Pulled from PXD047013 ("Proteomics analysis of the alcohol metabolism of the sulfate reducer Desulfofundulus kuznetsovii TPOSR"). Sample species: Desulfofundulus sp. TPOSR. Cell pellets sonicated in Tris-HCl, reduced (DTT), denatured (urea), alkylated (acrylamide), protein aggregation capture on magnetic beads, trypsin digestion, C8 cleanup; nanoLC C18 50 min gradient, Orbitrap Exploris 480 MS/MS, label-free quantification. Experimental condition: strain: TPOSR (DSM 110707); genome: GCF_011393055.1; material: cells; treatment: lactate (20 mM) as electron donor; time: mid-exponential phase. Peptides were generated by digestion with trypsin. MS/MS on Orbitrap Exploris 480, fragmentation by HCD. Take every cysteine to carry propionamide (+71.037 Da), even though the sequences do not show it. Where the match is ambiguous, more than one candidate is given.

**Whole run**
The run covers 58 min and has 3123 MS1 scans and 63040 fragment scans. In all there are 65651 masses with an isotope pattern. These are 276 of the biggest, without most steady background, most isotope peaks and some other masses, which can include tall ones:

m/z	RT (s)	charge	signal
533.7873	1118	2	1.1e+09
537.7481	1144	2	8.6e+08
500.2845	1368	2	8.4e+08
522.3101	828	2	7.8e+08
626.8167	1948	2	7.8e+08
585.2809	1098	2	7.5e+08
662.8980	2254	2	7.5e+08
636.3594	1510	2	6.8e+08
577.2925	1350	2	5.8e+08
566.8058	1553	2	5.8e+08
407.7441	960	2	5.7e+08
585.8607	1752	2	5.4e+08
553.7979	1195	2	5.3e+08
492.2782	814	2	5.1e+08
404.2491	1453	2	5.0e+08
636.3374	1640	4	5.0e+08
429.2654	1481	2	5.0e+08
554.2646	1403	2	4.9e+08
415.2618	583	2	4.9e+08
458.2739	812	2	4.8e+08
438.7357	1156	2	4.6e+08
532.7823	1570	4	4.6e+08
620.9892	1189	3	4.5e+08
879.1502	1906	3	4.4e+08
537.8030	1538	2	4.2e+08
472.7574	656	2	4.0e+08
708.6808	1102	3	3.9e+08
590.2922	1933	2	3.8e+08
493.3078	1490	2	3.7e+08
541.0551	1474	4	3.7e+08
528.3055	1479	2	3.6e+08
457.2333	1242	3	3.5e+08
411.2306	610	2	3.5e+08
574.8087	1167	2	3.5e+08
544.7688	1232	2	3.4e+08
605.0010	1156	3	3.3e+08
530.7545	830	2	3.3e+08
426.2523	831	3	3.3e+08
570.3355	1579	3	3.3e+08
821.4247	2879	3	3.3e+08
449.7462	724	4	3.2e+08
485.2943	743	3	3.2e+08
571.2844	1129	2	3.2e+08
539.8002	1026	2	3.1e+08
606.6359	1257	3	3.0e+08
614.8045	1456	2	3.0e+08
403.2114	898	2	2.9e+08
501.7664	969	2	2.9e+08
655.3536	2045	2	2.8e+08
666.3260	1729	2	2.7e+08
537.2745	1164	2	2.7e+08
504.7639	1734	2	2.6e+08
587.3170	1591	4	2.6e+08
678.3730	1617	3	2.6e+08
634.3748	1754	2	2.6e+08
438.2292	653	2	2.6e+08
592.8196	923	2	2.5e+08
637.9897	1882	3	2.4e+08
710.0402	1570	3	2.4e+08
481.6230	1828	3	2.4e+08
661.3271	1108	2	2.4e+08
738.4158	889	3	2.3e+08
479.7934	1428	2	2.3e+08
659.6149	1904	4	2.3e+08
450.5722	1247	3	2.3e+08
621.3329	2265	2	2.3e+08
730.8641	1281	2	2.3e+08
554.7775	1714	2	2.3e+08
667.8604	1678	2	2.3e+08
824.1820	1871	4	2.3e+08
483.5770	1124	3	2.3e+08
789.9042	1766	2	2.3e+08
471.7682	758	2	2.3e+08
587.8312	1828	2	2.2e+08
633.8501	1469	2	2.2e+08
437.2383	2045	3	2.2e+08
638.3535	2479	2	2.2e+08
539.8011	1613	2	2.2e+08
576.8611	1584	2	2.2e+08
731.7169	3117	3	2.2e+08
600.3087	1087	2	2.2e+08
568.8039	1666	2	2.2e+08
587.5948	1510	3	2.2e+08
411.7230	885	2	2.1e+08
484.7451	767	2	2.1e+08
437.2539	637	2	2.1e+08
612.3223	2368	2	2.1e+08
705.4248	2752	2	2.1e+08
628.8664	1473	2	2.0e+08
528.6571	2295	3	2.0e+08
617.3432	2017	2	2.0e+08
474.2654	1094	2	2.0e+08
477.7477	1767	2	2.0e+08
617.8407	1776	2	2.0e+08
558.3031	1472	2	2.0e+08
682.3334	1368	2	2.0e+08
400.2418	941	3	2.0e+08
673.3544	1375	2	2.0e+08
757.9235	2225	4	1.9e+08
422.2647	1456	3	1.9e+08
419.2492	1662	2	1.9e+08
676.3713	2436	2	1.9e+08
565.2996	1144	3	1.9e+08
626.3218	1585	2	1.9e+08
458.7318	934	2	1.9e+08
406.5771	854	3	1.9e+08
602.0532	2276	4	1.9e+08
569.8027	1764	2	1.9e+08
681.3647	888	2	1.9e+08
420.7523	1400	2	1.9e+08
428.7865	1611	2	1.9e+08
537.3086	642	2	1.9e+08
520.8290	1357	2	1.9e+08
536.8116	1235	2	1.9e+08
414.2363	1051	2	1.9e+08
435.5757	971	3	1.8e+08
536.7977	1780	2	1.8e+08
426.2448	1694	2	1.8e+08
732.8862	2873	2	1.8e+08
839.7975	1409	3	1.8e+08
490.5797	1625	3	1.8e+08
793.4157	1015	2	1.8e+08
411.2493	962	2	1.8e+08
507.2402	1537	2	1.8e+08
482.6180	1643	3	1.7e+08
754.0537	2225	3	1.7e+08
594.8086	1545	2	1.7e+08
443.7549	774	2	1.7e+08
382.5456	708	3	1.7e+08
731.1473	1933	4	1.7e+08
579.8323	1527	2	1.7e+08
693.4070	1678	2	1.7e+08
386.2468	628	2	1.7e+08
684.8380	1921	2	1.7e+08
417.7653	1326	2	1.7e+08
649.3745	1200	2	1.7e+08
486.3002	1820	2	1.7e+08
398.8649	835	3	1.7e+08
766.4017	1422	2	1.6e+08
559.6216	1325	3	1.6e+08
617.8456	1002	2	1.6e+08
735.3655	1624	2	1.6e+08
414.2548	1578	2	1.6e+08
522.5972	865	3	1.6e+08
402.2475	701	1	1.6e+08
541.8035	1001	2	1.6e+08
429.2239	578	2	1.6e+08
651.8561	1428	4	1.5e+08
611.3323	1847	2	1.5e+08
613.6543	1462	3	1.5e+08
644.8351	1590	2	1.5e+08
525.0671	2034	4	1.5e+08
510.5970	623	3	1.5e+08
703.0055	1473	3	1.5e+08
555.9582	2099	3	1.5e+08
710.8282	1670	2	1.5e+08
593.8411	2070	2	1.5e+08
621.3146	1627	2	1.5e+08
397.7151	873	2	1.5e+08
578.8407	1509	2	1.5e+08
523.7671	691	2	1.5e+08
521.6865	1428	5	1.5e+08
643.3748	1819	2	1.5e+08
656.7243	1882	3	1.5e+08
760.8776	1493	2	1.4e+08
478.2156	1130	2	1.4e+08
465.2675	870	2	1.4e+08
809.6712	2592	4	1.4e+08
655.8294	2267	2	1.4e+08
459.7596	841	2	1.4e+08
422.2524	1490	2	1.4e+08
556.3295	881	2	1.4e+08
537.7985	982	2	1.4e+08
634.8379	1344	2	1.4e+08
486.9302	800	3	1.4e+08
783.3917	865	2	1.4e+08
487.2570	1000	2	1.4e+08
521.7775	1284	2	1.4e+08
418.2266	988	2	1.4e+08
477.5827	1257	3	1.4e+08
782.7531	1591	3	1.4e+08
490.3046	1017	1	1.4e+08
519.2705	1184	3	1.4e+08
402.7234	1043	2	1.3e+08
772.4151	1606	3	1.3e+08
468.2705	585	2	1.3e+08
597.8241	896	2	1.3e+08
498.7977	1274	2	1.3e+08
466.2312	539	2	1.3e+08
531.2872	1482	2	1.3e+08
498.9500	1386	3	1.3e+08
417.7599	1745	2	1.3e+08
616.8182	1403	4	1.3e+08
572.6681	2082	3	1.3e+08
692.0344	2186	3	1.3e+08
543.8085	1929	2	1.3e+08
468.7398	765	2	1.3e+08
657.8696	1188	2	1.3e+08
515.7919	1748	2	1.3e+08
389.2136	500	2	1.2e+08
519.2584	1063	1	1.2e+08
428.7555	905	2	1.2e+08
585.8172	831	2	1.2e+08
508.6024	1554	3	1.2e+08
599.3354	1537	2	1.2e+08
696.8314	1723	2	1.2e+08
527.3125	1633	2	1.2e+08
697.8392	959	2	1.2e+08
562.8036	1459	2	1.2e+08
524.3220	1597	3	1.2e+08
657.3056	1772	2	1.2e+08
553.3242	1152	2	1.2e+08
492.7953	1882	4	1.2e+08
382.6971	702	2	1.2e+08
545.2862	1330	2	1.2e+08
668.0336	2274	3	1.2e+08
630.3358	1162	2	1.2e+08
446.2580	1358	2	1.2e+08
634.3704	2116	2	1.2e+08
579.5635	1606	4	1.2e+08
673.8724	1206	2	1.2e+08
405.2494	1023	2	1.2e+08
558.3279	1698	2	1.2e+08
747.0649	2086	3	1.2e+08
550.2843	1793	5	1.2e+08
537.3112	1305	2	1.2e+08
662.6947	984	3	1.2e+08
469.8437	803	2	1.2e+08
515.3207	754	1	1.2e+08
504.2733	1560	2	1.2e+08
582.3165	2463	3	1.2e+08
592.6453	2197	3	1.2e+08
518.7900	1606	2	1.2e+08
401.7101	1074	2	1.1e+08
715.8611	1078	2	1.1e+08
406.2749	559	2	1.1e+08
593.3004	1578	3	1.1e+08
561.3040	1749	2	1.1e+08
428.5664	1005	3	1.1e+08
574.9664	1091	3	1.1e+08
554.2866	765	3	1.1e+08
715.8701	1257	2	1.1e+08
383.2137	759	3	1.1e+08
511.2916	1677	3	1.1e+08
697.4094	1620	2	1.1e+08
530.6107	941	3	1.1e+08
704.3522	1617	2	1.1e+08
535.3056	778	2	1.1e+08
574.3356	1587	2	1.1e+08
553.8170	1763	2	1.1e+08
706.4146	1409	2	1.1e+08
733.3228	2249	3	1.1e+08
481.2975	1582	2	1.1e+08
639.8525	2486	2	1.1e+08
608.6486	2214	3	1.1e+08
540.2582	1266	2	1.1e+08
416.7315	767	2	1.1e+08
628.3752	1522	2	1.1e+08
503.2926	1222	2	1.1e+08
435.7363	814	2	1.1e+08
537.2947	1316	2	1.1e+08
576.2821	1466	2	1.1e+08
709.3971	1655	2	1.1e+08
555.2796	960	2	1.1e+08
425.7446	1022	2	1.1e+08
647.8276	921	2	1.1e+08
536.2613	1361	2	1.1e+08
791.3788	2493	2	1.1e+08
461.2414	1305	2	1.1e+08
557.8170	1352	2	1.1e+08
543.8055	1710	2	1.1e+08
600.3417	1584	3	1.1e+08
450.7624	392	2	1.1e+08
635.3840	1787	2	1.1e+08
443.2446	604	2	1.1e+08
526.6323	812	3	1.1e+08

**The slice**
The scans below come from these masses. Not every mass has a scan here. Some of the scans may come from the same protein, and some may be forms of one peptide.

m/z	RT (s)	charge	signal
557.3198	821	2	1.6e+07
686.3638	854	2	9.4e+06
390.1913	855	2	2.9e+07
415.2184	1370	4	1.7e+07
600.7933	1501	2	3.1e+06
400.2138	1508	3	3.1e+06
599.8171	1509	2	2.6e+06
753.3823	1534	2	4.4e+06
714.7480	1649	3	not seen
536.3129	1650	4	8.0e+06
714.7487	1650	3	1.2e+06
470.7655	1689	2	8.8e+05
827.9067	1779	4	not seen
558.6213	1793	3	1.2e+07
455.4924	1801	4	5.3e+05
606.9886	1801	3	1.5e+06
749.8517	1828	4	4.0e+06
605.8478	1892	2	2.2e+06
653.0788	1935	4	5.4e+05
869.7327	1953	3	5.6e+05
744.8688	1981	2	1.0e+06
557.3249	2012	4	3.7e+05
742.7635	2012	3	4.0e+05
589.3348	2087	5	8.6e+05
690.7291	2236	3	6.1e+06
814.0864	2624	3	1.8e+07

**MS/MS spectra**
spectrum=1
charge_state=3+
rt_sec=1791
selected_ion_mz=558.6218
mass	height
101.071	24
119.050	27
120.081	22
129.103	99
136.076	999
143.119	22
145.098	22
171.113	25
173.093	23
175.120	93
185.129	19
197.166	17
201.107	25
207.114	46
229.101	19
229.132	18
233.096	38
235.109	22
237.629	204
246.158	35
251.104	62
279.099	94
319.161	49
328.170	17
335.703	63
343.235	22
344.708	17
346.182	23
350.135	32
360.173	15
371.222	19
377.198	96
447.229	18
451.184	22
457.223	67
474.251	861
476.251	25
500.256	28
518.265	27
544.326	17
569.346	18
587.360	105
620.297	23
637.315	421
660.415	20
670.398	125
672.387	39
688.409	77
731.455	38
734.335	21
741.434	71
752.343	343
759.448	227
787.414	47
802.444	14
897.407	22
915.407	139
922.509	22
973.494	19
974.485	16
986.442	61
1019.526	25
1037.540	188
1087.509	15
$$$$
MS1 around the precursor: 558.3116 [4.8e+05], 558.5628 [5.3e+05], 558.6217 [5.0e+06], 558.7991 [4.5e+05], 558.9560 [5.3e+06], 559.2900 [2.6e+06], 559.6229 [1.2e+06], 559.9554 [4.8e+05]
Peak assignments: 136.076 is Y immonium, 145.098 is int. TA-CO, 173.093 is int. TA, 175.120 is y1, 201.107 is int. PM-CO, 207.114 is int. AY-CO, 229.101 is int. PM, 229.132 is y2-NH3, 233.096 is int. TM, 235.109 is int. AY, 237.629 is y4++, 246.158 is y2, 251.104 is int. YD-CO, 279.099 is int. YD, 319.161 is y5++, 328.170 is int. ITM-H2O, 335.703 is b6-H2O++, 343.235 is b3, 344.708 is b6++, 346.182 is int. ITM, 350.135 is int. AYD, 360.173 is y3-NH3, 371.222 is b7-H2O++, 377.198 is y3, 447.229 is int. TMLT, 451.184 is int. TAYD, 457.223 is y4-NH3, 474.251 is y4, 569.346 is b5-H2O, 587.360 is b5, 637.315 is y5, 660.415 is a6, 670.398 is b6-H2O, 688.409 is b6, 731.455 is a7, 734.335 is y6-H2O, 741.434 is b7-H2O, 752.343 is y6, 759.448 is b7, 915.407 is y7, 922.509 is b8, 986.442 is y8, 1019.526 is b9-H2O, 1037.540 is b9
Best match: KITMLTAYDYPMAR
Probability: 99%
Alternative assignments: -
Protein: 3-methyl-2-oxobutanoate hydroxymethyltransferase (panB, A0A1M6DZG1, Desulfofundulus thermosubterraneus)

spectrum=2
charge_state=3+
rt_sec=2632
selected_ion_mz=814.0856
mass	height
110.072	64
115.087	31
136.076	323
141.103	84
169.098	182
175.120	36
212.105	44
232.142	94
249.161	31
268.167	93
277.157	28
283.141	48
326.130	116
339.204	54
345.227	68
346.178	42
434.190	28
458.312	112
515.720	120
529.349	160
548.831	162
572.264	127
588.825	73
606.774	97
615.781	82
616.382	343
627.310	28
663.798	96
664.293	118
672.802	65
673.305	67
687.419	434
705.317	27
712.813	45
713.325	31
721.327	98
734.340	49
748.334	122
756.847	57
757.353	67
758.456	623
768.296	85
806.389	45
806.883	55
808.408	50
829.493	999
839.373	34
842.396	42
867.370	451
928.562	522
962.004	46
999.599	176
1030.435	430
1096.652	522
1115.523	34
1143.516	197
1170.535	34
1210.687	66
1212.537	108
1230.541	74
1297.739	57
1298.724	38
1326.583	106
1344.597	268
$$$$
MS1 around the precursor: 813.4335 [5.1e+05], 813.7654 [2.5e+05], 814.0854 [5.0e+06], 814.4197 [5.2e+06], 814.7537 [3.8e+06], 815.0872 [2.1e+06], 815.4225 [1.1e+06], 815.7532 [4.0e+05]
Peak assignments: 110.072 is H immonium, 136.076 is Y immonium, 141.103 is int. PA-CO, 169.098 is int. PA, 175.120 is y1, 212.105 is int. NP, 232.142 is y2, 249.161 is int. YL-CO, 268.167 is int. PAV, 277.157 is int. YL, 283.141 is int. NPA, 326.130 is b3, 339.204 is int. PAVA, 345.227 is y3, 434.190 is b8++, 458.312 is y4, 515.720 is b9++, 529.349 is y5, 548.831 is y12++, 572.264 is b10++, 606.774 is b11-H2O++, 615.781 is b11++, 616.382 is y6, 663.798 is b12-H2O++, 664.293 is b12-NH3++, 672.802 is b12++, 673.305 is b12++ iso1, 687.419 is y7, 705.317 is int. PESEVY, 712.813 is b13-NH3++, 721.327 is b13++, 748.334 is b14-NH3++, 756.847 is b14++, 757.353 is b14++ iso1, 758.456 is y8, 768.296 is b7, 806.389 is b15++, 808.408 is p-NH3+++, 829.493 is y9, 839.373 is a8, 867.370 is b8, 928.562 is y10, 999.599 is y11, 1030.435 is b9, 1096.652 is y12, 1115.523 is a10, 1143.516 is b10, 1210.687 is y13, 1212.537 is b11-H2O, 1297.739 is y14, 1326.583 is b12-H2O, 1344.597 is b12
Best match: MGHPESEVYLSNPAVAAASAILGR
Probability: 99%
Alternative assignments: -
Protein: 3-isopropylmalate dehydratase large subunit (leuC, A0A1M6E590, Desulfofundulus thermosubterraneus)

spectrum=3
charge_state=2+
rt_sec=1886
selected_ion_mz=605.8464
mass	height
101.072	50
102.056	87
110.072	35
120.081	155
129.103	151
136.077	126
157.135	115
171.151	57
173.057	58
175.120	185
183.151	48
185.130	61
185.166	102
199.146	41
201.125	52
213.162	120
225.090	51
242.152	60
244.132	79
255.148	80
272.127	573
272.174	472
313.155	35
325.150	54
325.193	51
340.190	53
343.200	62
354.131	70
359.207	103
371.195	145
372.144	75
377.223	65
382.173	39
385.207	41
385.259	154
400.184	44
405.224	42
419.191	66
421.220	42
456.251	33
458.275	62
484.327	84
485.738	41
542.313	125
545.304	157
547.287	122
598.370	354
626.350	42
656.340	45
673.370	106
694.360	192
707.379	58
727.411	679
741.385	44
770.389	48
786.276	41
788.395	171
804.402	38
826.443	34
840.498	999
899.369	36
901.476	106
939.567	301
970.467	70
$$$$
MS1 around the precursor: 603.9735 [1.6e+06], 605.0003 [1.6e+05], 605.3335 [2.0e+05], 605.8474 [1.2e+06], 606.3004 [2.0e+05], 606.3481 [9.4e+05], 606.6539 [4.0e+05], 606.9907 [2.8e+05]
Peak assignments: 102.056 is E immonium, 173.057 is b2, 175.120 is y1, 244.132 is a3, 255.148 is y2-NH3, 272.127 is b3, 272.174 is y2, 385.207 is b4, 385.259 is y3, 456.251 is int. LVEN, 484.327 is y4, 598.370 is y5, 727.411 is y6, 826.443 is b8, 939.567 is y8
Best match: GDVLVENVIPR
Probability: 99%
Alternative assignments: -
Protein: UDP-N-acetylglucosamine 1-carboxyvinyltransferase (murA, A0A6N7IRW1, Desulfofundulus thermobenzoicus)

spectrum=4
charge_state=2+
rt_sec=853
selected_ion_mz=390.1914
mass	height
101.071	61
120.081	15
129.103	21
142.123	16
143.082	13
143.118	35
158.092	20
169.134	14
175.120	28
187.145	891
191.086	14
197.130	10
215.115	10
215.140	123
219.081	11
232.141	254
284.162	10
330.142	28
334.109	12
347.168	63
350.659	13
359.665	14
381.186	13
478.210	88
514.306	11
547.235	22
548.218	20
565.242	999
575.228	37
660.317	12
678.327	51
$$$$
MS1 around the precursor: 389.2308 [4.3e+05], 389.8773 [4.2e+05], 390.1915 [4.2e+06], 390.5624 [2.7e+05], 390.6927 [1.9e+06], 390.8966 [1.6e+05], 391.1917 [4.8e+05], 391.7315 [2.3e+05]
Peak assignments: 158.092 is y1-NH3, 175.120 is y1, 187.145 is a2, 191.086 is int. SM-CO, 197.130 is b2-H2O, 215.115 is y2-NH3, 215.140 is b2, 219.081 is int. SM, 232.141 is y2, 284.162 is b3-H2O, 330.142 is y3-NH3, 334.109 is int. SMD, 347.168 is y3, 381.186 is p-H2O++, 478.210 is y4, 547.235 is y5-H2O, 548.218 is y5-NH3, 565.242 is y5, 660.317 is y6-H2O, 678.327 is y6
Best match: TLSMDGR
Probability: 99%
Alternative assignments: -
Protein: 3-isopropylmalate dehydratase large subunit (leuC, A0A1M6E590, Desulfofundulus thermosubterraneus)

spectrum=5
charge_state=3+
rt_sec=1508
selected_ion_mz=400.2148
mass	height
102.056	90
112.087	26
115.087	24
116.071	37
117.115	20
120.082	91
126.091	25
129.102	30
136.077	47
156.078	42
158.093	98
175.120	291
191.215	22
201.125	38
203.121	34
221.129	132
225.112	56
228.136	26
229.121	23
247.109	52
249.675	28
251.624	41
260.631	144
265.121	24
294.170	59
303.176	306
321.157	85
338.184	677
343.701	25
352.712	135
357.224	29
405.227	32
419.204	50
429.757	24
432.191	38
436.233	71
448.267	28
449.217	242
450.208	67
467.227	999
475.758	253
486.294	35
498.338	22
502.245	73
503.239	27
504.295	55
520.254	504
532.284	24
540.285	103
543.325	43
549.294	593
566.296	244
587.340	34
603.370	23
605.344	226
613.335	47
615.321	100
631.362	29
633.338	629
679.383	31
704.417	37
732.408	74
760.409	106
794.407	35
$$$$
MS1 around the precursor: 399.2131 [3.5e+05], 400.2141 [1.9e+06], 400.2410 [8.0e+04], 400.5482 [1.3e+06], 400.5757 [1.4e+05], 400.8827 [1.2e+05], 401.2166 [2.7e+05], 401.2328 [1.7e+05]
Peak assignments: 102.056 is E immonium, 112.087 is R-NH3 immonium, 120.082 is F immonium, 136.077 is Y immonium, 158.093 is y1-NH3, 175.120 is y1, 201.125 is int. DL-CO, 221.129 is a2, 225.112 is y3-H2O++, 229.121 is int. DL, 251.624 is b4-H2O++, 260.631 is b4++, 321.157 is y2-NH3, 338.184 is y2, 405.227 is b3, 419.204 is int. FRD, 449.217 is y3-H2O, 467.227 is y3, 475.758 is y7++, 502.245 is b4-H2O, 520.254 is b4, 540.285 is y8-H2O++, 549.294 is y8++, 566.296 is y4, 605.344 is a5, 633.338 is b5, 679.383 is y5, 704.417 is a6, 732.408 is b6, 794.407 is y6
Best match: TFRDLVEYR
Probability: 99%
Alternative assignments: -
Protein: DEAD/DEAH box helicase (GFC01_00860, A0A6N7INE7, Desulfofundulus thermobenzoicus)

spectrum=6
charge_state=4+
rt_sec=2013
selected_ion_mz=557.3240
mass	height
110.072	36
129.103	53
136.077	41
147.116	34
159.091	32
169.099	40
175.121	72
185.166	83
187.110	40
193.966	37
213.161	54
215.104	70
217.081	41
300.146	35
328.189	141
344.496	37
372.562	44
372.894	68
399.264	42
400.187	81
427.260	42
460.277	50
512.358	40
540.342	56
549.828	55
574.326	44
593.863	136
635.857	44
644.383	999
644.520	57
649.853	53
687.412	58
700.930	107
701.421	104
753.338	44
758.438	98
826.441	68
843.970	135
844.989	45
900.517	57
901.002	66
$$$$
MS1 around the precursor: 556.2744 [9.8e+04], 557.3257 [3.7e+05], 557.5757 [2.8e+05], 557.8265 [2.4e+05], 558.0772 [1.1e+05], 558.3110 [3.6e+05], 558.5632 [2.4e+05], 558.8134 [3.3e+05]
Peak assignments: 169.099 is int. AP, 175.121 is y1, 185.166 is int. LV-CO, 187.110 is a2, 213.161 is int. LV, 215.104 is b2, 328.189 is b3, 372.562 is y9+++, 399.264 is a4, 400.187 is int. LGND, 427.260 is b4, 460.277 is y7++, 540.342 is b5, 549.828 is y9-NH3++, 593.863 is y10++, 635.857 is y11-NH3++, 644.383 is y11++, 700.930 is y12++, 758.438 is y13++, 826.441 is b8, 843.970 is y15++, 900.517 is y16++
Best match: VDLVLGNDITAPVAIKEFRR
Probability: 99%
Alternative assignments: -
Protein: 3-isopropylmalate dehydratase large subunit (leuC, A0A1M6E590, Desulfofundulus thermosubterraneus)

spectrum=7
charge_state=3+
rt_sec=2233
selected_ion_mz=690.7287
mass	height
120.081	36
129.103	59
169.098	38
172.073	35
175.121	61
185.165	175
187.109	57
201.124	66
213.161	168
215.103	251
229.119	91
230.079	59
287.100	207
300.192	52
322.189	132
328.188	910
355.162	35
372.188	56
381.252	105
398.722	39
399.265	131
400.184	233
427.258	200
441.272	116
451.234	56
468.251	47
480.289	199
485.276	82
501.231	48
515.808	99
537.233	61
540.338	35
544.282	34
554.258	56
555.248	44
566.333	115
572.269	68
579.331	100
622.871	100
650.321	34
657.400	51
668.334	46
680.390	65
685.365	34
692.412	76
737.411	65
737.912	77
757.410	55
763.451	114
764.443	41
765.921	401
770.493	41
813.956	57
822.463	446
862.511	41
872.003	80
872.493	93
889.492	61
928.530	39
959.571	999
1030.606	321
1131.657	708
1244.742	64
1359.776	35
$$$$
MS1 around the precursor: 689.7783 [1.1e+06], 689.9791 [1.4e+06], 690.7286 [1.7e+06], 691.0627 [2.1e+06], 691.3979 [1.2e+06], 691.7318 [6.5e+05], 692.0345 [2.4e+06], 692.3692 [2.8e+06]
Relative to scan 6, this peptide measures about 156.10 Da lighter. Shared peaks include that scan's b2, b3, b4, b5 and y1. Shifted by that mass, divided by the ion's charge: that scan's y10++ to 515.808 (y9++ here), y11++ to 566.333 (y10++ here), y12++ to 622.871 (y11++ here), y13++ to 680.390 (y12++ here), y15++ to 765.921 (y14++ here).
Peak assignments: 120.081 is F immonium, 169.098 is int. AP, 172.073 is int. GN, 175.121 is y1, 185.165 is int. LV-CO, 187.109 is a2, 201.124 is int. DL-CO, 213.161 is int. LV, 215.103 is b2, 229.119 is int. DL, 230.079 is int. ND, 287.100 is int. GND, 300.192 is a3, 322.189 is y2, 328.188 is b3, 381.252 is int. PVAI, 399.265 is a4, 400.184 is int. LGND, 427.258 is b4, 441.272 is int. DLVL, 451.234 is y3, 480.289 is y8++, 515.808 is y9++, 540.338 is b5, 566.333 is y10++, 579.331 is y4, 622.871 is y11++, 680.390 is y12++, 692.412 is y5, 737.411 is y13++, 737.912 is y13++ iso1, 757.410 is y14-NH3++, 763.451 is y6, 765.921 is y14++, 813.956 is y15-NH3++, 822.463 is y15++, 862.511 is y7, 872.003 is y16++, 959.571 is y8, 1030.606 is y9, 1131.657 is y10, 1244.742 is y11, 1359.776 is y12
Best match: VDLVLGNDITAPVAIKEFR
Probability: 99%
Alternative assignments: -
Protein: 3-isopropylmalate dehydratase large subunit (leuC, A0A1M6E590, Desulfofundulus thermosubterraneus)

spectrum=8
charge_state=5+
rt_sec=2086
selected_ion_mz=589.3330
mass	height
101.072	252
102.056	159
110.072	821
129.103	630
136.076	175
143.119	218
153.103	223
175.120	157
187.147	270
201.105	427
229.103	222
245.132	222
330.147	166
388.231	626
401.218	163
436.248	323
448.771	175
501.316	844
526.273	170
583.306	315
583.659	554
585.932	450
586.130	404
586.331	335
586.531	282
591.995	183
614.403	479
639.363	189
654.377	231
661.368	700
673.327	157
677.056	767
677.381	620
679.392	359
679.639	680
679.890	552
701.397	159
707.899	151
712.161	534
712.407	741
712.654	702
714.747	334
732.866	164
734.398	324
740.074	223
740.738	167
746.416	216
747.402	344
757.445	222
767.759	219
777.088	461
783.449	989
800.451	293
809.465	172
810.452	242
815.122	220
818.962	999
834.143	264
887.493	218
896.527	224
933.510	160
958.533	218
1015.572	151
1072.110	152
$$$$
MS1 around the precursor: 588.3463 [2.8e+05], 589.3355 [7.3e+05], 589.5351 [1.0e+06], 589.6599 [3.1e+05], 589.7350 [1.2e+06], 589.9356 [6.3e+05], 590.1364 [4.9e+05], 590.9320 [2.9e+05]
Peak assignments: 101.072 is Q immonium, 102.056 is E immonium, 110.072 is H immonium, 175.120 is y1, 201.105 is a2, 229.103 is b2, 330.147 is b3, 388.231 is y3, 401.218 is b7++, 436.248 is b12+++, 448.771 is y8++, 501.316 is y4, 526.273 is b5-H2O, 585.932 is p-NH3^5, 586.130 is p-NH3^5 iso1, 586.331 is p-NH3^5 iso2, 586.531 is p-NH3^5 iso3, 591.995 is y16+++, 614.403 is y5, 639.363 is y18+++, 673.327 is b6, 677.056 is y19+++, 714.747 is y20+++, 734.398 is b21+++, 746.416 is y13-NH3++, 757.445 is y21+++, 777.088 is b22+++, 783.449 is y14++, 800.451 is y22+++, 810.452 is y15-NH3++, 818.962 is y15++, 834.143 is y23+++, 887.493 is y16++, 896.527 is y8, 958.533 is y18++
Best match: PMTITEKILAAHAGLDRVEPGQLINVR
Probability: 99%
Alternative assignments: -
Protein: 3-isopropylmalate dehydratase large subunit (leuC, A0A1M6E590, Desulfofundulus thermosubterraneus)

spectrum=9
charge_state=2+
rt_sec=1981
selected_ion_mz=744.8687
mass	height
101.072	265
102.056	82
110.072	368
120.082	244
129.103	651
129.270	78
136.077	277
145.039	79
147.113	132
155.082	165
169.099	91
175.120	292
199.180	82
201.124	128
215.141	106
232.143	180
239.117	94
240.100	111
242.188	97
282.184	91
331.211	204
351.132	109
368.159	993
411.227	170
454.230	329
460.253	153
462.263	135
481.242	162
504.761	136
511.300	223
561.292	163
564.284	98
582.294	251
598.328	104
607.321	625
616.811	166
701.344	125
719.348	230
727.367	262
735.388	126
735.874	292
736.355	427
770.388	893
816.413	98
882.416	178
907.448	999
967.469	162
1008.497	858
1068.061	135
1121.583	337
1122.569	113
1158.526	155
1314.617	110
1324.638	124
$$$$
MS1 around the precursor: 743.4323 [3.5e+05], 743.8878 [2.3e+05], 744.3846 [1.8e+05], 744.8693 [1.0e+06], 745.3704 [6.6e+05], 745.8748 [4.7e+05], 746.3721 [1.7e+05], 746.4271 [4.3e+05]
Peak assignments: 101.072 is Q immonium, 102.056 is E immonium, 110.072 is H immonium, 120.082 is F immonium, 136.077 is Y immonium, 175.120 is y1, 215.141 is int. LT, 232.143 is y2, 239.117 is int. TH, 240.100 is b2, 331.211 is y3, 351.132 is b3-NH3, 368.159 is b3, 454.230 is y7++, 460.253 is y4, 481.242 is b4, 504.761 is y8++, 561.292 is y9++, 564.284 is b5-H2O, 582.294 is b5, 607.321 is y5, 616.811 is y10-NH3++, 701.344 is b6-H2O, 719.348 is b6, 735.874 is p-H2O++, 736.355 is p-NH3++, 770.388 is y6, 882.416 is b7, 907.448 is y7, 1008.497 is y8, 1121.583 is y9, 1158.526 is b9, 1314.617 is b11
Best match: [-17.0265]-QQQLTHYFEVGR
Probability: 99%
Alternative assignments: -
Protein: 3-isopropylmalate dehydratase large subunit (leuC, A0A1M6E590, Desulfofundulus thermosubterraneus)

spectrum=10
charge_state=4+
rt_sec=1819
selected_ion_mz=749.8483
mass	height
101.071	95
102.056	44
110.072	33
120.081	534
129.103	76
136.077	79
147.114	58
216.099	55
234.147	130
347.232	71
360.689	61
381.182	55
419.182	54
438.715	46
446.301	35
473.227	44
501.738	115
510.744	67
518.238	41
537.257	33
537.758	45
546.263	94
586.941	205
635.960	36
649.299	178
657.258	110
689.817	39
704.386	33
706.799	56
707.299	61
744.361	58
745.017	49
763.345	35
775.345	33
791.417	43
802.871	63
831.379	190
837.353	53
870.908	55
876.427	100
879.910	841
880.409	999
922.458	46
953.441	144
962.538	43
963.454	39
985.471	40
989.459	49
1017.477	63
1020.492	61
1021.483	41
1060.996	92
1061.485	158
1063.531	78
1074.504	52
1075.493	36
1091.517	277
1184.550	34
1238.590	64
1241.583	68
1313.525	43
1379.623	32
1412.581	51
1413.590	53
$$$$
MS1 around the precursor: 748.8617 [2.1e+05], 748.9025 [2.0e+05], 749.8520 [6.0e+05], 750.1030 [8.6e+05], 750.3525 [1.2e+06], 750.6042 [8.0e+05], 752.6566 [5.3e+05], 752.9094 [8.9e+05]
Peak assignments: 101.071 is Q immonium, 102.056 is E immonium, 110.072 is H immonium, 120.081 is F immonium, 129.103 is y1-H2O, 136.077 is Y immonium, 147.114 is y1, 216.099 is int. QS, 234.147 is y2, 347.232 is y3, 381.182 is int. PGPE, 438.715 is b7++, 446.301 is y4, 473.227 is b8-H2O++, 501.738 is b9-H2O++, 510.744 is b9++, 518.238 is int. PGPEH, 537.257 is b10-H2O++, 537.758 is b10-NH3++, 546.263 is b10++, 586.941 is y16+++, 635.960 is y17+++, 649.299 is b5, 689.817 is y12++, 704.386 is y6, 791.417 is y7, 802.871 is y14++, 831.379 is y15++, 870.908 is y16-H2O++, 876.427 is b7, 879.910 is y16++, 880.409 is y16++ iso1, 922.458 is y8, 953.441 is y17++, 963.454 is b8, 1017.477 is y19++, 1020.492 is b9, 1060.996 is y20++, 1074.504 is b10-NH3, 1091.517 is b10, 1184.550 is y10, 1238.590 is b11, 1241.583 is y11
Best match: AYREEVQSGAFPGPEHGFDMSEEVLSK
Probability: 90%
Alternative assignments: -
Protein: 3-methyl-2-oxobutanoate hydroxymethyltransferase (panB, A0A1M6DZG1, Desulfofundulus thermosubterraneus)

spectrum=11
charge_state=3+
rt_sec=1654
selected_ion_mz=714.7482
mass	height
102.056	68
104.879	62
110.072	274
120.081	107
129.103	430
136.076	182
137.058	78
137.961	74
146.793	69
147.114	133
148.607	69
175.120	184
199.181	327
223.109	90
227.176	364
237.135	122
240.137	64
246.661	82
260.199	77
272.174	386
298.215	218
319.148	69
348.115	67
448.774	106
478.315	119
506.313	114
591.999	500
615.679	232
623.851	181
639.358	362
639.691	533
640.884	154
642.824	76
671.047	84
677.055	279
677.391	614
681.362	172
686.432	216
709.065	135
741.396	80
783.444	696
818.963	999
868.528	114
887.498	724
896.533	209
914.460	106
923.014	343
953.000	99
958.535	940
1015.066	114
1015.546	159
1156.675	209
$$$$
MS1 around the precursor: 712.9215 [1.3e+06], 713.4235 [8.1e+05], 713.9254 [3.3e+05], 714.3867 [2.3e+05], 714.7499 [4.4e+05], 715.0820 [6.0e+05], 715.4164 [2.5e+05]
Relative to scan 8, this peptide measures about 800.41 Da lighter. Recurring here: that scan's y8, y8++, y14++, y15++, y16++, y18++, y18+++ and y19+++.
Peak assignments: 102.056 is E immonium, 110.072 is H immonium, 175.120 is y1, 199.181 is a2, 227.176 is b2, 298.215 is b3, 448.774 is y8++, 478.315 is a5, 506.313 is b5, 615.679 is y17+++, 623.851 is b12++, 639.358 is y18+++, 639.691 is y18+++ iso1, 640.884 is y11++, 677.055 is y19+++, 677.391 is y19+++ iso1, 709.065 is p-NH3+++, 783.444 is y14++, 818.963 is y15++, 887.498 is y16++, 896.533 is y8, 923.014 is y17++, 958.535 is y18++, 1015.066 is y19++
Best match: ILAAHAGLDRVEPGQLINVR
Probability: 90%
Alternative assignments: -
Protein: 3-isopropylmalate dehydratase large subunit (leuC, A0A1M6E590, Desulfofundulus thermosubterraneus)

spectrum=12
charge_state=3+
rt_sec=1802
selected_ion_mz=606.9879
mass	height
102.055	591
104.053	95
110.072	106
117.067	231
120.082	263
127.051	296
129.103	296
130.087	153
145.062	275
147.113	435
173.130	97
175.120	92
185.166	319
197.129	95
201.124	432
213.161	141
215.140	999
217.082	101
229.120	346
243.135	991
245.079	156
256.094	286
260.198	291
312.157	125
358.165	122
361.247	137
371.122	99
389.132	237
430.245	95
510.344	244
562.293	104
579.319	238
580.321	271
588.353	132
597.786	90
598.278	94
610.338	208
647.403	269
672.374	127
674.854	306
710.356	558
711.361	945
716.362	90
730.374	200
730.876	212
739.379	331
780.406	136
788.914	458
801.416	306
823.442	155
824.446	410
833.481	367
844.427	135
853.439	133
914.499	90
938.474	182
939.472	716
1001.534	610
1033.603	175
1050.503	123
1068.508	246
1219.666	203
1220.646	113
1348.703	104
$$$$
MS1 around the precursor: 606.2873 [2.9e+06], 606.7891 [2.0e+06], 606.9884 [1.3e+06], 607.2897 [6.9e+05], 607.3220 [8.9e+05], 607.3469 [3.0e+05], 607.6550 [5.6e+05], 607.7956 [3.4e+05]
Peak assignments: 102.055 is E immonium, 110.072 is H immonium, 129.103 is y1-H2O, 130.087 is y1-NH3, 147.113 is y1, 215.140 is a2, 243.135 is b2, 260.198 is y2, 358.165 is int. EVE, 510.344 is y4, 610.338 is y10++, 647.403 is y5, 674.854 is y11++, 730.374 is y12-H2O++, 730.876 is y12-H2O++ iso1, 739.379 is y12++, 780.406 is y13-NH3++, 788.914 is y13++, 833.481 is y6, 844.427 is y14-H2O++, 853.439 is y14++, 1033.603 is y8, 1219.666 is y10, 1348.703 is y11
Best match: LEVEEGETVWHHILK
Probability: 99%
Alternative assignments: -
Protein: Uncharacterized protein (SAMN02745219_01645, A0A1M6G6D5, Desulfofundulus thermosubterraneus)

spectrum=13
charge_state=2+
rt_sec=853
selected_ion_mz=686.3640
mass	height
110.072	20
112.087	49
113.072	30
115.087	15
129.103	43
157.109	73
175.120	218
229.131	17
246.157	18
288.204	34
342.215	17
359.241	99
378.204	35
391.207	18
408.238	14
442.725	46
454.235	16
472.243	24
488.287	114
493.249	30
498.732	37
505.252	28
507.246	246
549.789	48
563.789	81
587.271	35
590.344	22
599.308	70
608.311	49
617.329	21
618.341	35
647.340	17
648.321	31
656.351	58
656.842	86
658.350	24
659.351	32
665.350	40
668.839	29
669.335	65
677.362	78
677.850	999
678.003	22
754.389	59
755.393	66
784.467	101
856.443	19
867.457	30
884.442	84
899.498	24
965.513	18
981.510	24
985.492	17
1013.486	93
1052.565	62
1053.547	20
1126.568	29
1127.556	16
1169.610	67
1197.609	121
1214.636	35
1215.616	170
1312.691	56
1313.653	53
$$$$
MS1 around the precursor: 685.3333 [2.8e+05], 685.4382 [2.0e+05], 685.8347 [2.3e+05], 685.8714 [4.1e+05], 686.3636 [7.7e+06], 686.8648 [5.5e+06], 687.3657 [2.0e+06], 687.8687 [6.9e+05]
Peak assignments: 110.072 is H immonium, 112.087 is R-NH3 immonium, 157.109 is y1-H2O, 175.120 is y1, 229.131 is y2-NH3, 246.157 is y2, 342.215 is y3-NH3, 359.241 is y3, 378.204 is b6++, 391.207 is b3, 442.725 is b7++, 488.287 is y4, 498.732 is b8-NH3++, 505.252 is b4, 507.246 is b8++, 563.789 is b9++, 590.344 is a5, 599.308 is b10++, 608.311 is y10++, 617.329 is y5, 618.341 is b5, 677.362 is p-H2O++, 677.850 is p-NH3++, 754.389 is y6, 755.393 is b6, 856.443 is a7, 884.442 is b7, 981.510 is y8, 985.492 is a8, 1013.486 is b8, 1126.568 is b9, 1169.610 is a10, 1197.609 is b10, 1215.616 is y10
Best match: RYANLHEEIAR
Probability: 99%
Alternative assignments: -
Protein: 3-methyl-2-oxobutanoate hydroxymethyltransferase (panB, A0A1M6DZG1, Desulfofundulus thermosubterraneus)
Probably co-isolated: DDKLDPVVGREK [z=2] - 472.243 is b4, 587.271 is b5, 784.467 is y7, 899.498 is y8

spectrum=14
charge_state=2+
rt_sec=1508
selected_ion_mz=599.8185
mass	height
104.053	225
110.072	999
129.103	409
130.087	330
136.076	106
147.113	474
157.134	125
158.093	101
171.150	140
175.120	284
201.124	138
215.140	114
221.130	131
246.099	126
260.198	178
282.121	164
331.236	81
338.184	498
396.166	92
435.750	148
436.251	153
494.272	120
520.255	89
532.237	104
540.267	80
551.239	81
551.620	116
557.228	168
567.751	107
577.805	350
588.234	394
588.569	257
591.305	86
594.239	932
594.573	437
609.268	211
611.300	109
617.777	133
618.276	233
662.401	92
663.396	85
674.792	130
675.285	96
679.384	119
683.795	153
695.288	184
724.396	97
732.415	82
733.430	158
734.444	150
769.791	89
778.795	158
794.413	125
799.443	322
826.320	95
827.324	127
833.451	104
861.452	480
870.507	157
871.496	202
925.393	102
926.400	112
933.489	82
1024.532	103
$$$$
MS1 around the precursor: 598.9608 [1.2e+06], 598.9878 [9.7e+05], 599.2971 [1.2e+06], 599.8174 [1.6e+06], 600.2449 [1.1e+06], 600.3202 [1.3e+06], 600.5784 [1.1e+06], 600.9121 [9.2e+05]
Same neutral mass as scan 5, at another charge and at about the same time. Shared peaks include that scan's b4, b6, y1, y2, y5 and y6.
Peak assignments: 136.076 is Y immonium, 158.093 is y1-NH3, 175.120 is y1, 221.130 is a2, 338.184 is y2, 520.255 is b4, 591.305 is p-NH3++, 679.384 is y5, 732.415 is b6, 794.413 is y6, 861.452 is b7, 933.489 is y7-NH3, 1024.532 is b8
Best match: TFRDLVEYR
Probability: 99%
Alternative assignments: -
Protein: DEAD/DEAH box helicase (GFC01_00860, A0A6N7INE7, Desulfofundulus thermobenzoicus)

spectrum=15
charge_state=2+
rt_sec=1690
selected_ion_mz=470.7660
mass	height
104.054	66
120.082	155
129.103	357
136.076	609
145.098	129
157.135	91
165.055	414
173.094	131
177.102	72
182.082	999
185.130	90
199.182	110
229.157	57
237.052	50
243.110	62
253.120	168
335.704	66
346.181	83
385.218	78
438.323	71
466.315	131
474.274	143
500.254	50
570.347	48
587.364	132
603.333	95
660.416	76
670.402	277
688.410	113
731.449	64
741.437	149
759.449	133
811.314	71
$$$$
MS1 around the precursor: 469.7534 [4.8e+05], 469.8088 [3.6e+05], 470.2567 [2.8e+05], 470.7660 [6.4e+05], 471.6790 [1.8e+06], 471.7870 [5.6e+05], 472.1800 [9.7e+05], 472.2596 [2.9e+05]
Compared with scan 1, this peptide measures about 733.33 Da lighter. Recurring here: scan 1's b5, b6 and b7. Shifted by that mass: that scan's y7 to 182.082 (y1 here), y8 to 253.120 (y2 here).
Peak assignments: 104.054 is M immonium, 136.076 is Y immonium, 145.098 is int. TA-CO, 173.094 is int. TA, 182.082 is y1, 253.120 is y2, 335.704 is b6-H2O++, 346.181 is int. ITM, 474.274 is b4, 587.364 is b5, 660.416 is a6, 670.402 is b6-H2O, 688.410 is b6, 731.449 is a7, 741.437 is b7-H2O, 759.449 is b7
Best match: KITMLTAY
Probability: 99%
Alternative assignments: -
Protein: 3-methyl-2-oxobutanoate hydroxymethyltransferase (panB, A0A1M6DZG1, Desulfofundulus thermosubterraneus)

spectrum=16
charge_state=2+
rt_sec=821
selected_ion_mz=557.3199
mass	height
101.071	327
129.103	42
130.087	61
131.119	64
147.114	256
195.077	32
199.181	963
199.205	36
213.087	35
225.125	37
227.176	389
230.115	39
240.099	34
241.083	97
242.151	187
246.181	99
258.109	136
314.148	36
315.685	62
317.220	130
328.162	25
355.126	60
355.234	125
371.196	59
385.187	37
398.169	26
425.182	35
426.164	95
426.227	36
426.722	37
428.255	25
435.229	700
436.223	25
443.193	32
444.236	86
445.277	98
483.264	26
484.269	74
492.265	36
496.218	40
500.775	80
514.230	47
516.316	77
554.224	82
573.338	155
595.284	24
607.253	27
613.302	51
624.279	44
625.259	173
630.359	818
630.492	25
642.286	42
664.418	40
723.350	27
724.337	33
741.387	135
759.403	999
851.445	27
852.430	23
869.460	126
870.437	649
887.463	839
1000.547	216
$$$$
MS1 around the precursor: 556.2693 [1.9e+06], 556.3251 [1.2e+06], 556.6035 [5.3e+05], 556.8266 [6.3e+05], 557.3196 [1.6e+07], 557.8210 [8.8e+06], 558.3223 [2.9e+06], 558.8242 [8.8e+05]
Peak assignments: 101.071 is Q immonium, 129.103 is y1-H2O, 130.087 is y1-NH3, 147.114 is y1, 199.181 is a2, 227.176 is b2, 230.115 is int. QE-CO, 240.099 is int. QE-H2O, 242.151 is int. LQ, 246.181 is y2, 258.109 is int. QE, 314.148 is int. GGAQ, 315.685 is y7++, 317.220 is y3, 328.162 is int. GAQA, 355.234 is b3, 371.196 is y8-H2O++, 428.255 is y4-NH3, 435.229 is y9-H2O++, 444.236 is y9++, 445.277 is y4, 492.265 is y10-NH3++, 500.775 is y10++, 516.316 is y5, 573.338 is y6, 630.359 is y7, 741.387 is y8-H2O, 759.403 is y8, 869.460 is y9-H2O, 870.437 is y9-NH3, 887.463 is y9, 1000.547 is y10
Best match: ILQEGGAQAVK
Probability: 99%
Alternative assignments: -
Protein: 3-methyl-2-oxobutanoate hydroxymethyltransferase (panB, A0A1M6DZG1, Desulfofundulus thermosubterraneus)

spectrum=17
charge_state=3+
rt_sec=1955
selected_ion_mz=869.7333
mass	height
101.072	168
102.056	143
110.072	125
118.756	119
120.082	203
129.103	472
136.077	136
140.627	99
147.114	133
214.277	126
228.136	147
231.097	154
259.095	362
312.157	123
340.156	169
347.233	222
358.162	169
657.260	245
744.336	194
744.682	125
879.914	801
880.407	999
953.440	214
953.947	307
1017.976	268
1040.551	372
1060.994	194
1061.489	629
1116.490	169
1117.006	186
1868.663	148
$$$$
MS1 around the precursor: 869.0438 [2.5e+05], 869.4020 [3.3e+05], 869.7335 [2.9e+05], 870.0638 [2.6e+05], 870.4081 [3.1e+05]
Peak assignments: 101.072 is Q immonium, 102.056 is a1, 110.072 is H immonium, 120.082 is F immonium, 129.103 is y1-H2O, 147.114 is y1, 231.097 is a2, 259.095 is b2, 340.156 is b3-H2O, 347.233 is y3, 358.162 is b3, 879.914 is y16++, 953.440 is y17++, 953.947 is y17++ iso1, 1060.994 is y20++, 1061.489 is y20++ iso1, 1116.490 is y21-NH3++
Best match: EEVQSGAFPGPEHGFDMSEEVLSK selected as M+1
Probability: 90%
Alternative assignments: -
Protein: 3-methyl-2-oxobutanoate hydroxymethyltransferase (panB, A0A1M6DZG1, Desulfofundulus thermosubterraneus)

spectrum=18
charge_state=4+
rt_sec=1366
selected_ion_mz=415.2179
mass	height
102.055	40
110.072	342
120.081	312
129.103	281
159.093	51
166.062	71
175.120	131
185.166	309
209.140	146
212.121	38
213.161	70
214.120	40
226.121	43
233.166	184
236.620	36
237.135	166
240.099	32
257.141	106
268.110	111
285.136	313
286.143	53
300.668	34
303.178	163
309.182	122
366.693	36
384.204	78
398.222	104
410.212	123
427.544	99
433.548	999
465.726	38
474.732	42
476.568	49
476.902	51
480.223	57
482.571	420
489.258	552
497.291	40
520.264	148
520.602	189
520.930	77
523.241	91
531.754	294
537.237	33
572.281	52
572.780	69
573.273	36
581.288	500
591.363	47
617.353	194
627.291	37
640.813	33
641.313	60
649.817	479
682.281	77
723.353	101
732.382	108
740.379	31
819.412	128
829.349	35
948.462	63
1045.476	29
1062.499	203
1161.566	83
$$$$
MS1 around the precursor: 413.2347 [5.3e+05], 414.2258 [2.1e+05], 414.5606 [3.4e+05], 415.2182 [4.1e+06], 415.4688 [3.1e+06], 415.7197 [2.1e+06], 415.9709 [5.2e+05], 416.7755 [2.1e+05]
Peak assignments: no ion series assigned
Best match: no peptide assigned

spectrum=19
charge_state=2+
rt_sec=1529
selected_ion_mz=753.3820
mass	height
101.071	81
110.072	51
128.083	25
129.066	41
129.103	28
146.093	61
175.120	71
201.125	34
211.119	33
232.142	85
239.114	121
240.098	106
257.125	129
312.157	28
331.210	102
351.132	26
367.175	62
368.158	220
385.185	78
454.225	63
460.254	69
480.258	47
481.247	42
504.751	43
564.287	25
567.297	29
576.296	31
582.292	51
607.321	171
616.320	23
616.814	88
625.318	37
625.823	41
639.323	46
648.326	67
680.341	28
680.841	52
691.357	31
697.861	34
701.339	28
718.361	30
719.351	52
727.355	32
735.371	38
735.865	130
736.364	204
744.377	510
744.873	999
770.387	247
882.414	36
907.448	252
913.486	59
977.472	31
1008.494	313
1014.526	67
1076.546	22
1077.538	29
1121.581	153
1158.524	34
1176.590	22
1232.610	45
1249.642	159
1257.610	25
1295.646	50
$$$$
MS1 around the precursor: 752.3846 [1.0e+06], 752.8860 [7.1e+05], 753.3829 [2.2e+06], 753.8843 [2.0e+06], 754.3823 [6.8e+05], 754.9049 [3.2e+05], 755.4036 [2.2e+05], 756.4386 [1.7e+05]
Against scan 9, the neutral mass is about 17.03 Da heavier. The peaks in common include that scan's y4, y5, y6, y7, y7++, y8, y8++ and y9. Moved by the same mass: scan 9's b2 to 257.125, b3 to 385.185.
Peak assignments: 101.071 is a1, 110.072 is H immonium, 175.120 is y1, 232.142 is y2, 239.114 is b2-H2O, 240.098 is b2-NH3, 257.125 is b2, 331.210 is y3, 367.175 is b3-H2O, 368.158 is b3-NH3, 385.185 is b3, 454.225 is y7++, 460.254 is y4, 480.258 is b4-H2O, 481.247 is b4-NH3, 504.751 is y8++, 582.292 is b5-NH3, 607.321 is y5, 616.320 is y10-H2O++, 616.814 is y10-NH3++, 625.318 is y10++, 625.823 is y10++ iso1, 680.341 is y11-H2O++, 680.841 is y11-NH3++, 718.361 is b6-H2O, 719.351 is b6-NH3, 744.377 is p-H2O++, 744.873 is p-NH3++, 770.387 is y6, 882.414 is b7-NH3, 907.448 is y7, 1008.494 is y8, 1121.581 is y9, 1158.524 is b9-NH3, 1232.610 is y10-NH3, 1249.642 is y10, 1257.610 is b10-NH3
Best match: QQQLTHYFEVGR
Probability: 99%
Alternative assignments: -
Protein: 3-isopropylmalate dehydratase large subunit (leuC, A0A1M6E590, Desulfofundulus thermosubterraneus)

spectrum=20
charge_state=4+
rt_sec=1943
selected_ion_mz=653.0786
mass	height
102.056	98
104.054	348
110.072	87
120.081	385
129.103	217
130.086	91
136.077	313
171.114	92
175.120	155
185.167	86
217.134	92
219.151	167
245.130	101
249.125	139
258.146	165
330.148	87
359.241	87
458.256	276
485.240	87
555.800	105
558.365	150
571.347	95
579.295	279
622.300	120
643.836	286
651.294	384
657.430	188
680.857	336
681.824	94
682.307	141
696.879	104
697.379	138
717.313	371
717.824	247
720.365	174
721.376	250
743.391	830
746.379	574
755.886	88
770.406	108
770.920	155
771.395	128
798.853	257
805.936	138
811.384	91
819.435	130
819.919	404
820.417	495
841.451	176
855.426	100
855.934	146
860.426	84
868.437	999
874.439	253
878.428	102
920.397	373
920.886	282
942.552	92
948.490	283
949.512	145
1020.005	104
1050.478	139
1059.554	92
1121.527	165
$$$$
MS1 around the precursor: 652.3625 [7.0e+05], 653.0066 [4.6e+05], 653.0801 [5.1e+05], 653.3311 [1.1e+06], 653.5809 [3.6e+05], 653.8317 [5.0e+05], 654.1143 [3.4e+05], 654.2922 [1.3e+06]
Peak assignments: 102.056 is E immonium, 104.054 is M immonium, 110.072 is H immonium, 120.081 is F immonium, 136.077 is Y immonium, 171.114 is int. IG, 175.120 is y1, 217.134 is int. PF-CO, 245.130 is int. PF, 359.241 is y3, 458.256 is b4, 555.800 is y9++, 571.347 is b5, 579.295 is y14+++, 680.857 is y11++, 743.391 is b7, 746.379 is y12++, 811.384 is y13-NH3++, 819.919 is y13++, 820.417 is y13++ iso1, 868.437 is y14++, 874.439 is b8, 1020.005 is y17++
Best match: RAMVIGDMPFMSYHISREEALR
Probability: 90%
Alternative assignments: -
Protein: 3-methyl-2-oxobutanoate hydroxymethyltransferase (panB, A0A1M6DZG1, Desulfofundulus thermosubterraneus)

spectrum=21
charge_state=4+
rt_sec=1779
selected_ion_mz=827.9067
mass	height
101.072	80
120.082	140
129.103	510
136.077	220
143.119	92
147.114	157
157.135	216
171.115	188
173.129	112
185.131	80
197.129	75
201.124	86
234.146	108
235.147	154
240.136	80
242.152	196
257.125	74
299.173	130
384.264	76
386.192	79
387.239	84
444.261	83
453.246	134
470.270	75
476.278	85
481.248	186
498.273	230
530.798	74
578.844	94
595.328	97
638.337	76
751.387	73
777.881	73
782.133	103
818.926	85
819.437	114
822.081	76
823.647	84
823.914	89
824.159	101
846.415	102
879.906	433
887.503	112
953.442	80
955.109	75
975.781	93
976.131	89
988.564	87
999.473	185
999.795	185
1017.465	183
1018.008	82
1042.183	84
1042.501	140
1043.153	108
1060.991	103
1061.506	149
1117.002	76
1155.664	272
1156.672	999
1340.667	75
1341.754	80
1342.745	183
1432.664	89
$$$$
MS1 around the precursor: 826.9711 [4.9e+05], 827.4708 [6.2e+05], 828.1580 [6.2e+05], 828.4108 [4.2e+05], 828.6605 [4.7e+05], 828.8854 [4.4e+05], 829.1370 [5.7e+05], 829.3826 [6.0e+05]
Compared with scan 10, the neutral mass is about 312.23 Da heavier. Shared peaks include scan 10's y1, y2, y16++, y17++, y19++ and y20++.
Peak assignments: 101.072 is Q immonium, 120.082 is F immonium, 129.103 is y1-H2O, 136.077 is Y immonium, 147.114 is y1, 157.135 is a2, 185.131 is b2, 234.146 is y2, 235.147 is b6+++, 384.264 is b4, 530.798 is b9++, 638.337 is b11++, 823.647 is p-NH3++++, 879.906 is y16++, 953.442 is y17++, 955.109 is b26+++, 975.781 is y26+++, 999.473 is y27+++, 1017.465 is y19++, 1060.991 is y20++
Best match: ALKAYREEVQSGAFPGPEHGFDMSEEVLSK
Probability: 90%
Alternative assignments: -
Protein: 3-methyl-2-oxobutanoate hydroxymethyltransferase (panB, A0A1M6DZG1, Desulfofundulus thermosubterraneus)

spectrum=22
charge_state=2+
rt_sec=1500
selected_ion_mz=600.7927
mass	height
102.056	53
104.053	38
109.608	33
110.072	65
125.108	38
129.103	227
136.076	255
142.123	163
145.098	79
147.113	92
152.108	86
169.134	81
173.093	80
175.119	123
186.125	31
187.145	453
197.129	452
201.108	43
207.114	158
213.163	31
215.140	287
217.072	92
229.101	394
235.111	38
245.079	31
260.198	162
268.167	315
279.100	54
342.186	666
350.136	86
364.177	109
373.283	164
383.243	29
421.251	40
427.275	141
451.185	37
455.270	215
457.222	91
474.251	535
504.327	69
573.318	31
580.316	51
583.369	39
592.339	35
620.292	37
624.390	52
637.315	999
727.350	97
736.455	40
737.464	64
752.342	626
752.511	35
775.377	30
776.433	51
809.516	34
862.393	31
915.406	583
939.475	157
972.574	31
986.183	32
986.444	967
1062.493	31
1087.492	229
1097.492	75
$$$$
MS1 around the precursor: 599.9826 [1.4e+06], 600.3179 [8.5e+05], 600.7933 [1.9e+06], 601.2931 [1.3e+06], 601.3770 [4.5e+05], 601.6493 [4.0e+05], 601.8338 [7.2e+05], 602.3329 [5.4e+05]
Against scan 1, the neutral mass is about 473.27 Da lighter. Shared peaks include that scan's y1, y4, y5, y6, y7 and y8. Shifted by that mass: that scan's b6 to 215.140 (b2 here).
Peak assignments: 104.053 is M immonium, 136.076 is Y immonium, 145.098 is int. TA-CO, 173.093 is int. TA, 175.119 is y1, 187.145 is a2, 197.129 is b2-H2O, 201.108 is int. PM-CO, 207.114 is int. AY-CO, 215.140 is b2, 229.101 is int. PM, 235.111 is int. AY, 268.167 is b3-H2O, 279.100 is int. YD, 350.136 is int. AYD, 451.185 is int. TAYD, 457.222 is y4-NH3, 474.251 is y4, 620.292 is y5-NH3, 637.315 is y5, 752.342 is y6, 915.406 is y7, 986.444 is y8, 1087.492 is y9
Best match: LTAYDYPMAR
Probability: 99%
Alternative assignments: -
Protein: 3-methyl-2-oxobutanoate hydroxymethyltransferase (panB, A0A1M6DZG1, Desulfofundulus thermosubterraneus)

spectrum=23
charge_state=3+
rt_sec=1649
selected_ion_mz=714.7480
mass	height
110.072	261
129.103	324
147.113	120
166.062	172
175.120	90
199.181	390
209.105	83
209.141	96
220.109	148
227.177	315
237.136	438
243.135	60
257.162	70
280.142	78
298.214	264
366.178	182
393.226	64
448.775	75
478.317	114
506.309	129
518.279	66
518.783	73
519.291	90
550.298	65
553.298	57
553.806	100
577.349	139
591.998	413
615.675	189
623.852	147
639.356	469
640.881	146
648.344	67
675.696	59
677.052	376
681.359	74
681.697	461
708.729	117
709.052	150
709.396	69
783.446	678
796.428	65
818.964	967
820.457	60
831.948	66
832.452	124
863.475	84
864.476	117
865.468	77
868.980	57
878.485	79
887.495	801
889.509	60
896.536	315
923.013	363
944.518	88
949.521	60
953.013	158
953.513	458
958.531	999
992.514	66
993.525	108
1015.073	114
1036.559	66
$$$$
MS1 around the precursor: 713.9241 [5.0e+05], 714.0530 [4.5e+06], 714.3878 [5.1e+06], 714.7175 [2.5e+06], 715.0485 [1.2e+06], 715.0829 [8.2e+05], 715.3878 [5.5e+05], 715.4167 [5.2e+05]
Same precursor as scan 11 and at about the same time. Shared peaks include that scan's y15++, y16++, y17++, y17+++, y18++, y18+++, y19++ and y19+++.
Peak assignments: 110.072 is H immonium, 175.120 is y1, 199.181 is a2, 209.105 is int. AH, 227.177 is b2, 257.162 is y2-NH3, 280.142 is int. AAH, 298.214 is b3, 393.226 is int. LAAH, 448.775 is y8++, 478.317 is a5, 506.309 is b5, 577.349 is b6, 615.675 is y17+++, 623.852 is b12++, 639.356 is y18+++, 640.881 is y11++, 677.052 is y19+++, 783.446 is y14++, 818.964 is y15++, 878.485 is y16-H2O++, 887.495 is y16++, 896.536 is y8, 923.013 is y17++, 949.521 is y18-H2O++, 958.531 is y18++, 1015.073 is y19++
Best match: ILAAHAGLDRVEPGQLINVR
Probability: 90%
Alternative assignments: -
Protein: 3-isopropylmalate dehydratase large subunit (leuC, A0A1M6E590, Desulfofundulus thermosubterraneus)

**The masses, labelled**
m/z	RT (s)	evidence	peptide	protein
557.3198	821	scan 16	ILQEGGAQAVK	panB
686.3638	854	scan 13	RYANLHEEIAR	panB
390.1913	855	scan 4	TLSMDGR	leuC
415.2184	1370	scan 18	not assigned	-
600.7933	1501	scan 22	LTAYDYPMAR	panB
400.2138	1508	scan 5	TFRDLVEYR	DEAD/DEAH box helicase (A0A6N7INE7)
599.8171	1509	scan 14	TFRDLVEYR	DEAD/DEAH box helicase (A0A6N7INE7)
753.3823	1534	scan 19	QQQLTHYFEVGR	leuC
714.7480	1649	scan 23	ILAAHAGLDRVEPGQLINVR	leuC
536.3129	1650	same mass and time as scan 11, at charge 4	ILAAHAGLDRVEPGQLINVR	leuC
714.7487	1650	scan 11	ILAAHAGLDRVEPGQLINVR	leuC
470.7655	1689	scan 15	KITMLTAY	panB
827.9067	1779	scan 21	ALKAYREEVQSGAFPGPEHGFDMSEEVLSK	panB
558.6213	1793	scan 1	KITMLTAYDYPMAR	panB
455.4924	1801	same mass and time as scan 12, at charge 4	LEVEEGETVWHHILK	Uncharacterized protein (A0A1M6G6D5)
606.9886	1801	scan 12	LEVEEGETVWHHILK	Uncharacterized protein (A0A1M6G6D5)
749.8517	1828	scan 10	AYREEVQSGAFPGPEHGFDMSEEVLSK	panB
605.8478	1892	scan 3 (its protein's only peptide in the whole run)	GDVLVENVIPR	murA (rests on one peptide)
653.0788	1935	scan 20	RAMVIGDMPFMSYHISREEALR	panB
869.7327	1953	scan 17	EEVQSGAFPGPEHGFDMSEEVLSK selected as M+1	panB
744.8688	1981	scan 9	[-17.0265]-QQQLTHYFEVGR	leuC
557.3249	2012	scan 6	VDLVLGNDITAPVAIKEFRR	leuC
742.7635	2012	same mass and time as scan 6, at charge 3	VDLVLGNDITAPVAIKEFRR	leuC
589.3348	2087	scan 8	PMTITEKILAAHAGLDRVEPGQLINVR	leuC
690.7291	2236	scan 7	VDLVLGNDITAPVAIKEFR	leuC
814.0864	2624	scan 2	MGHPESEVYLSNPAVAAASAILGR	leuC

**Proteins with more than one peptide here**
- Scans 1, 10, 13, 15, 16, 17, 20, 21 and 22: 9 peptides of 3-methyl-2-oxobutanoate hydroxymethyltransferase (panB, A0A1M6DZG1, Desulfofundulus thermosubterraneus). These scans cover residues 20-33, 80-101, 106-116 and 236-276 of its 278 residues.
- Scans 2, 4, 6, 7, 8, 9, 11, 19 and 23: 7 peptides of 3-isopropylmalate dehydratase large subunit (leuC, A0A1M6E590, Desulfofundulus thermosubterraneus). These scans cover residues 2-48, 88-99, 205-211 and 389-412 of its 420 residues.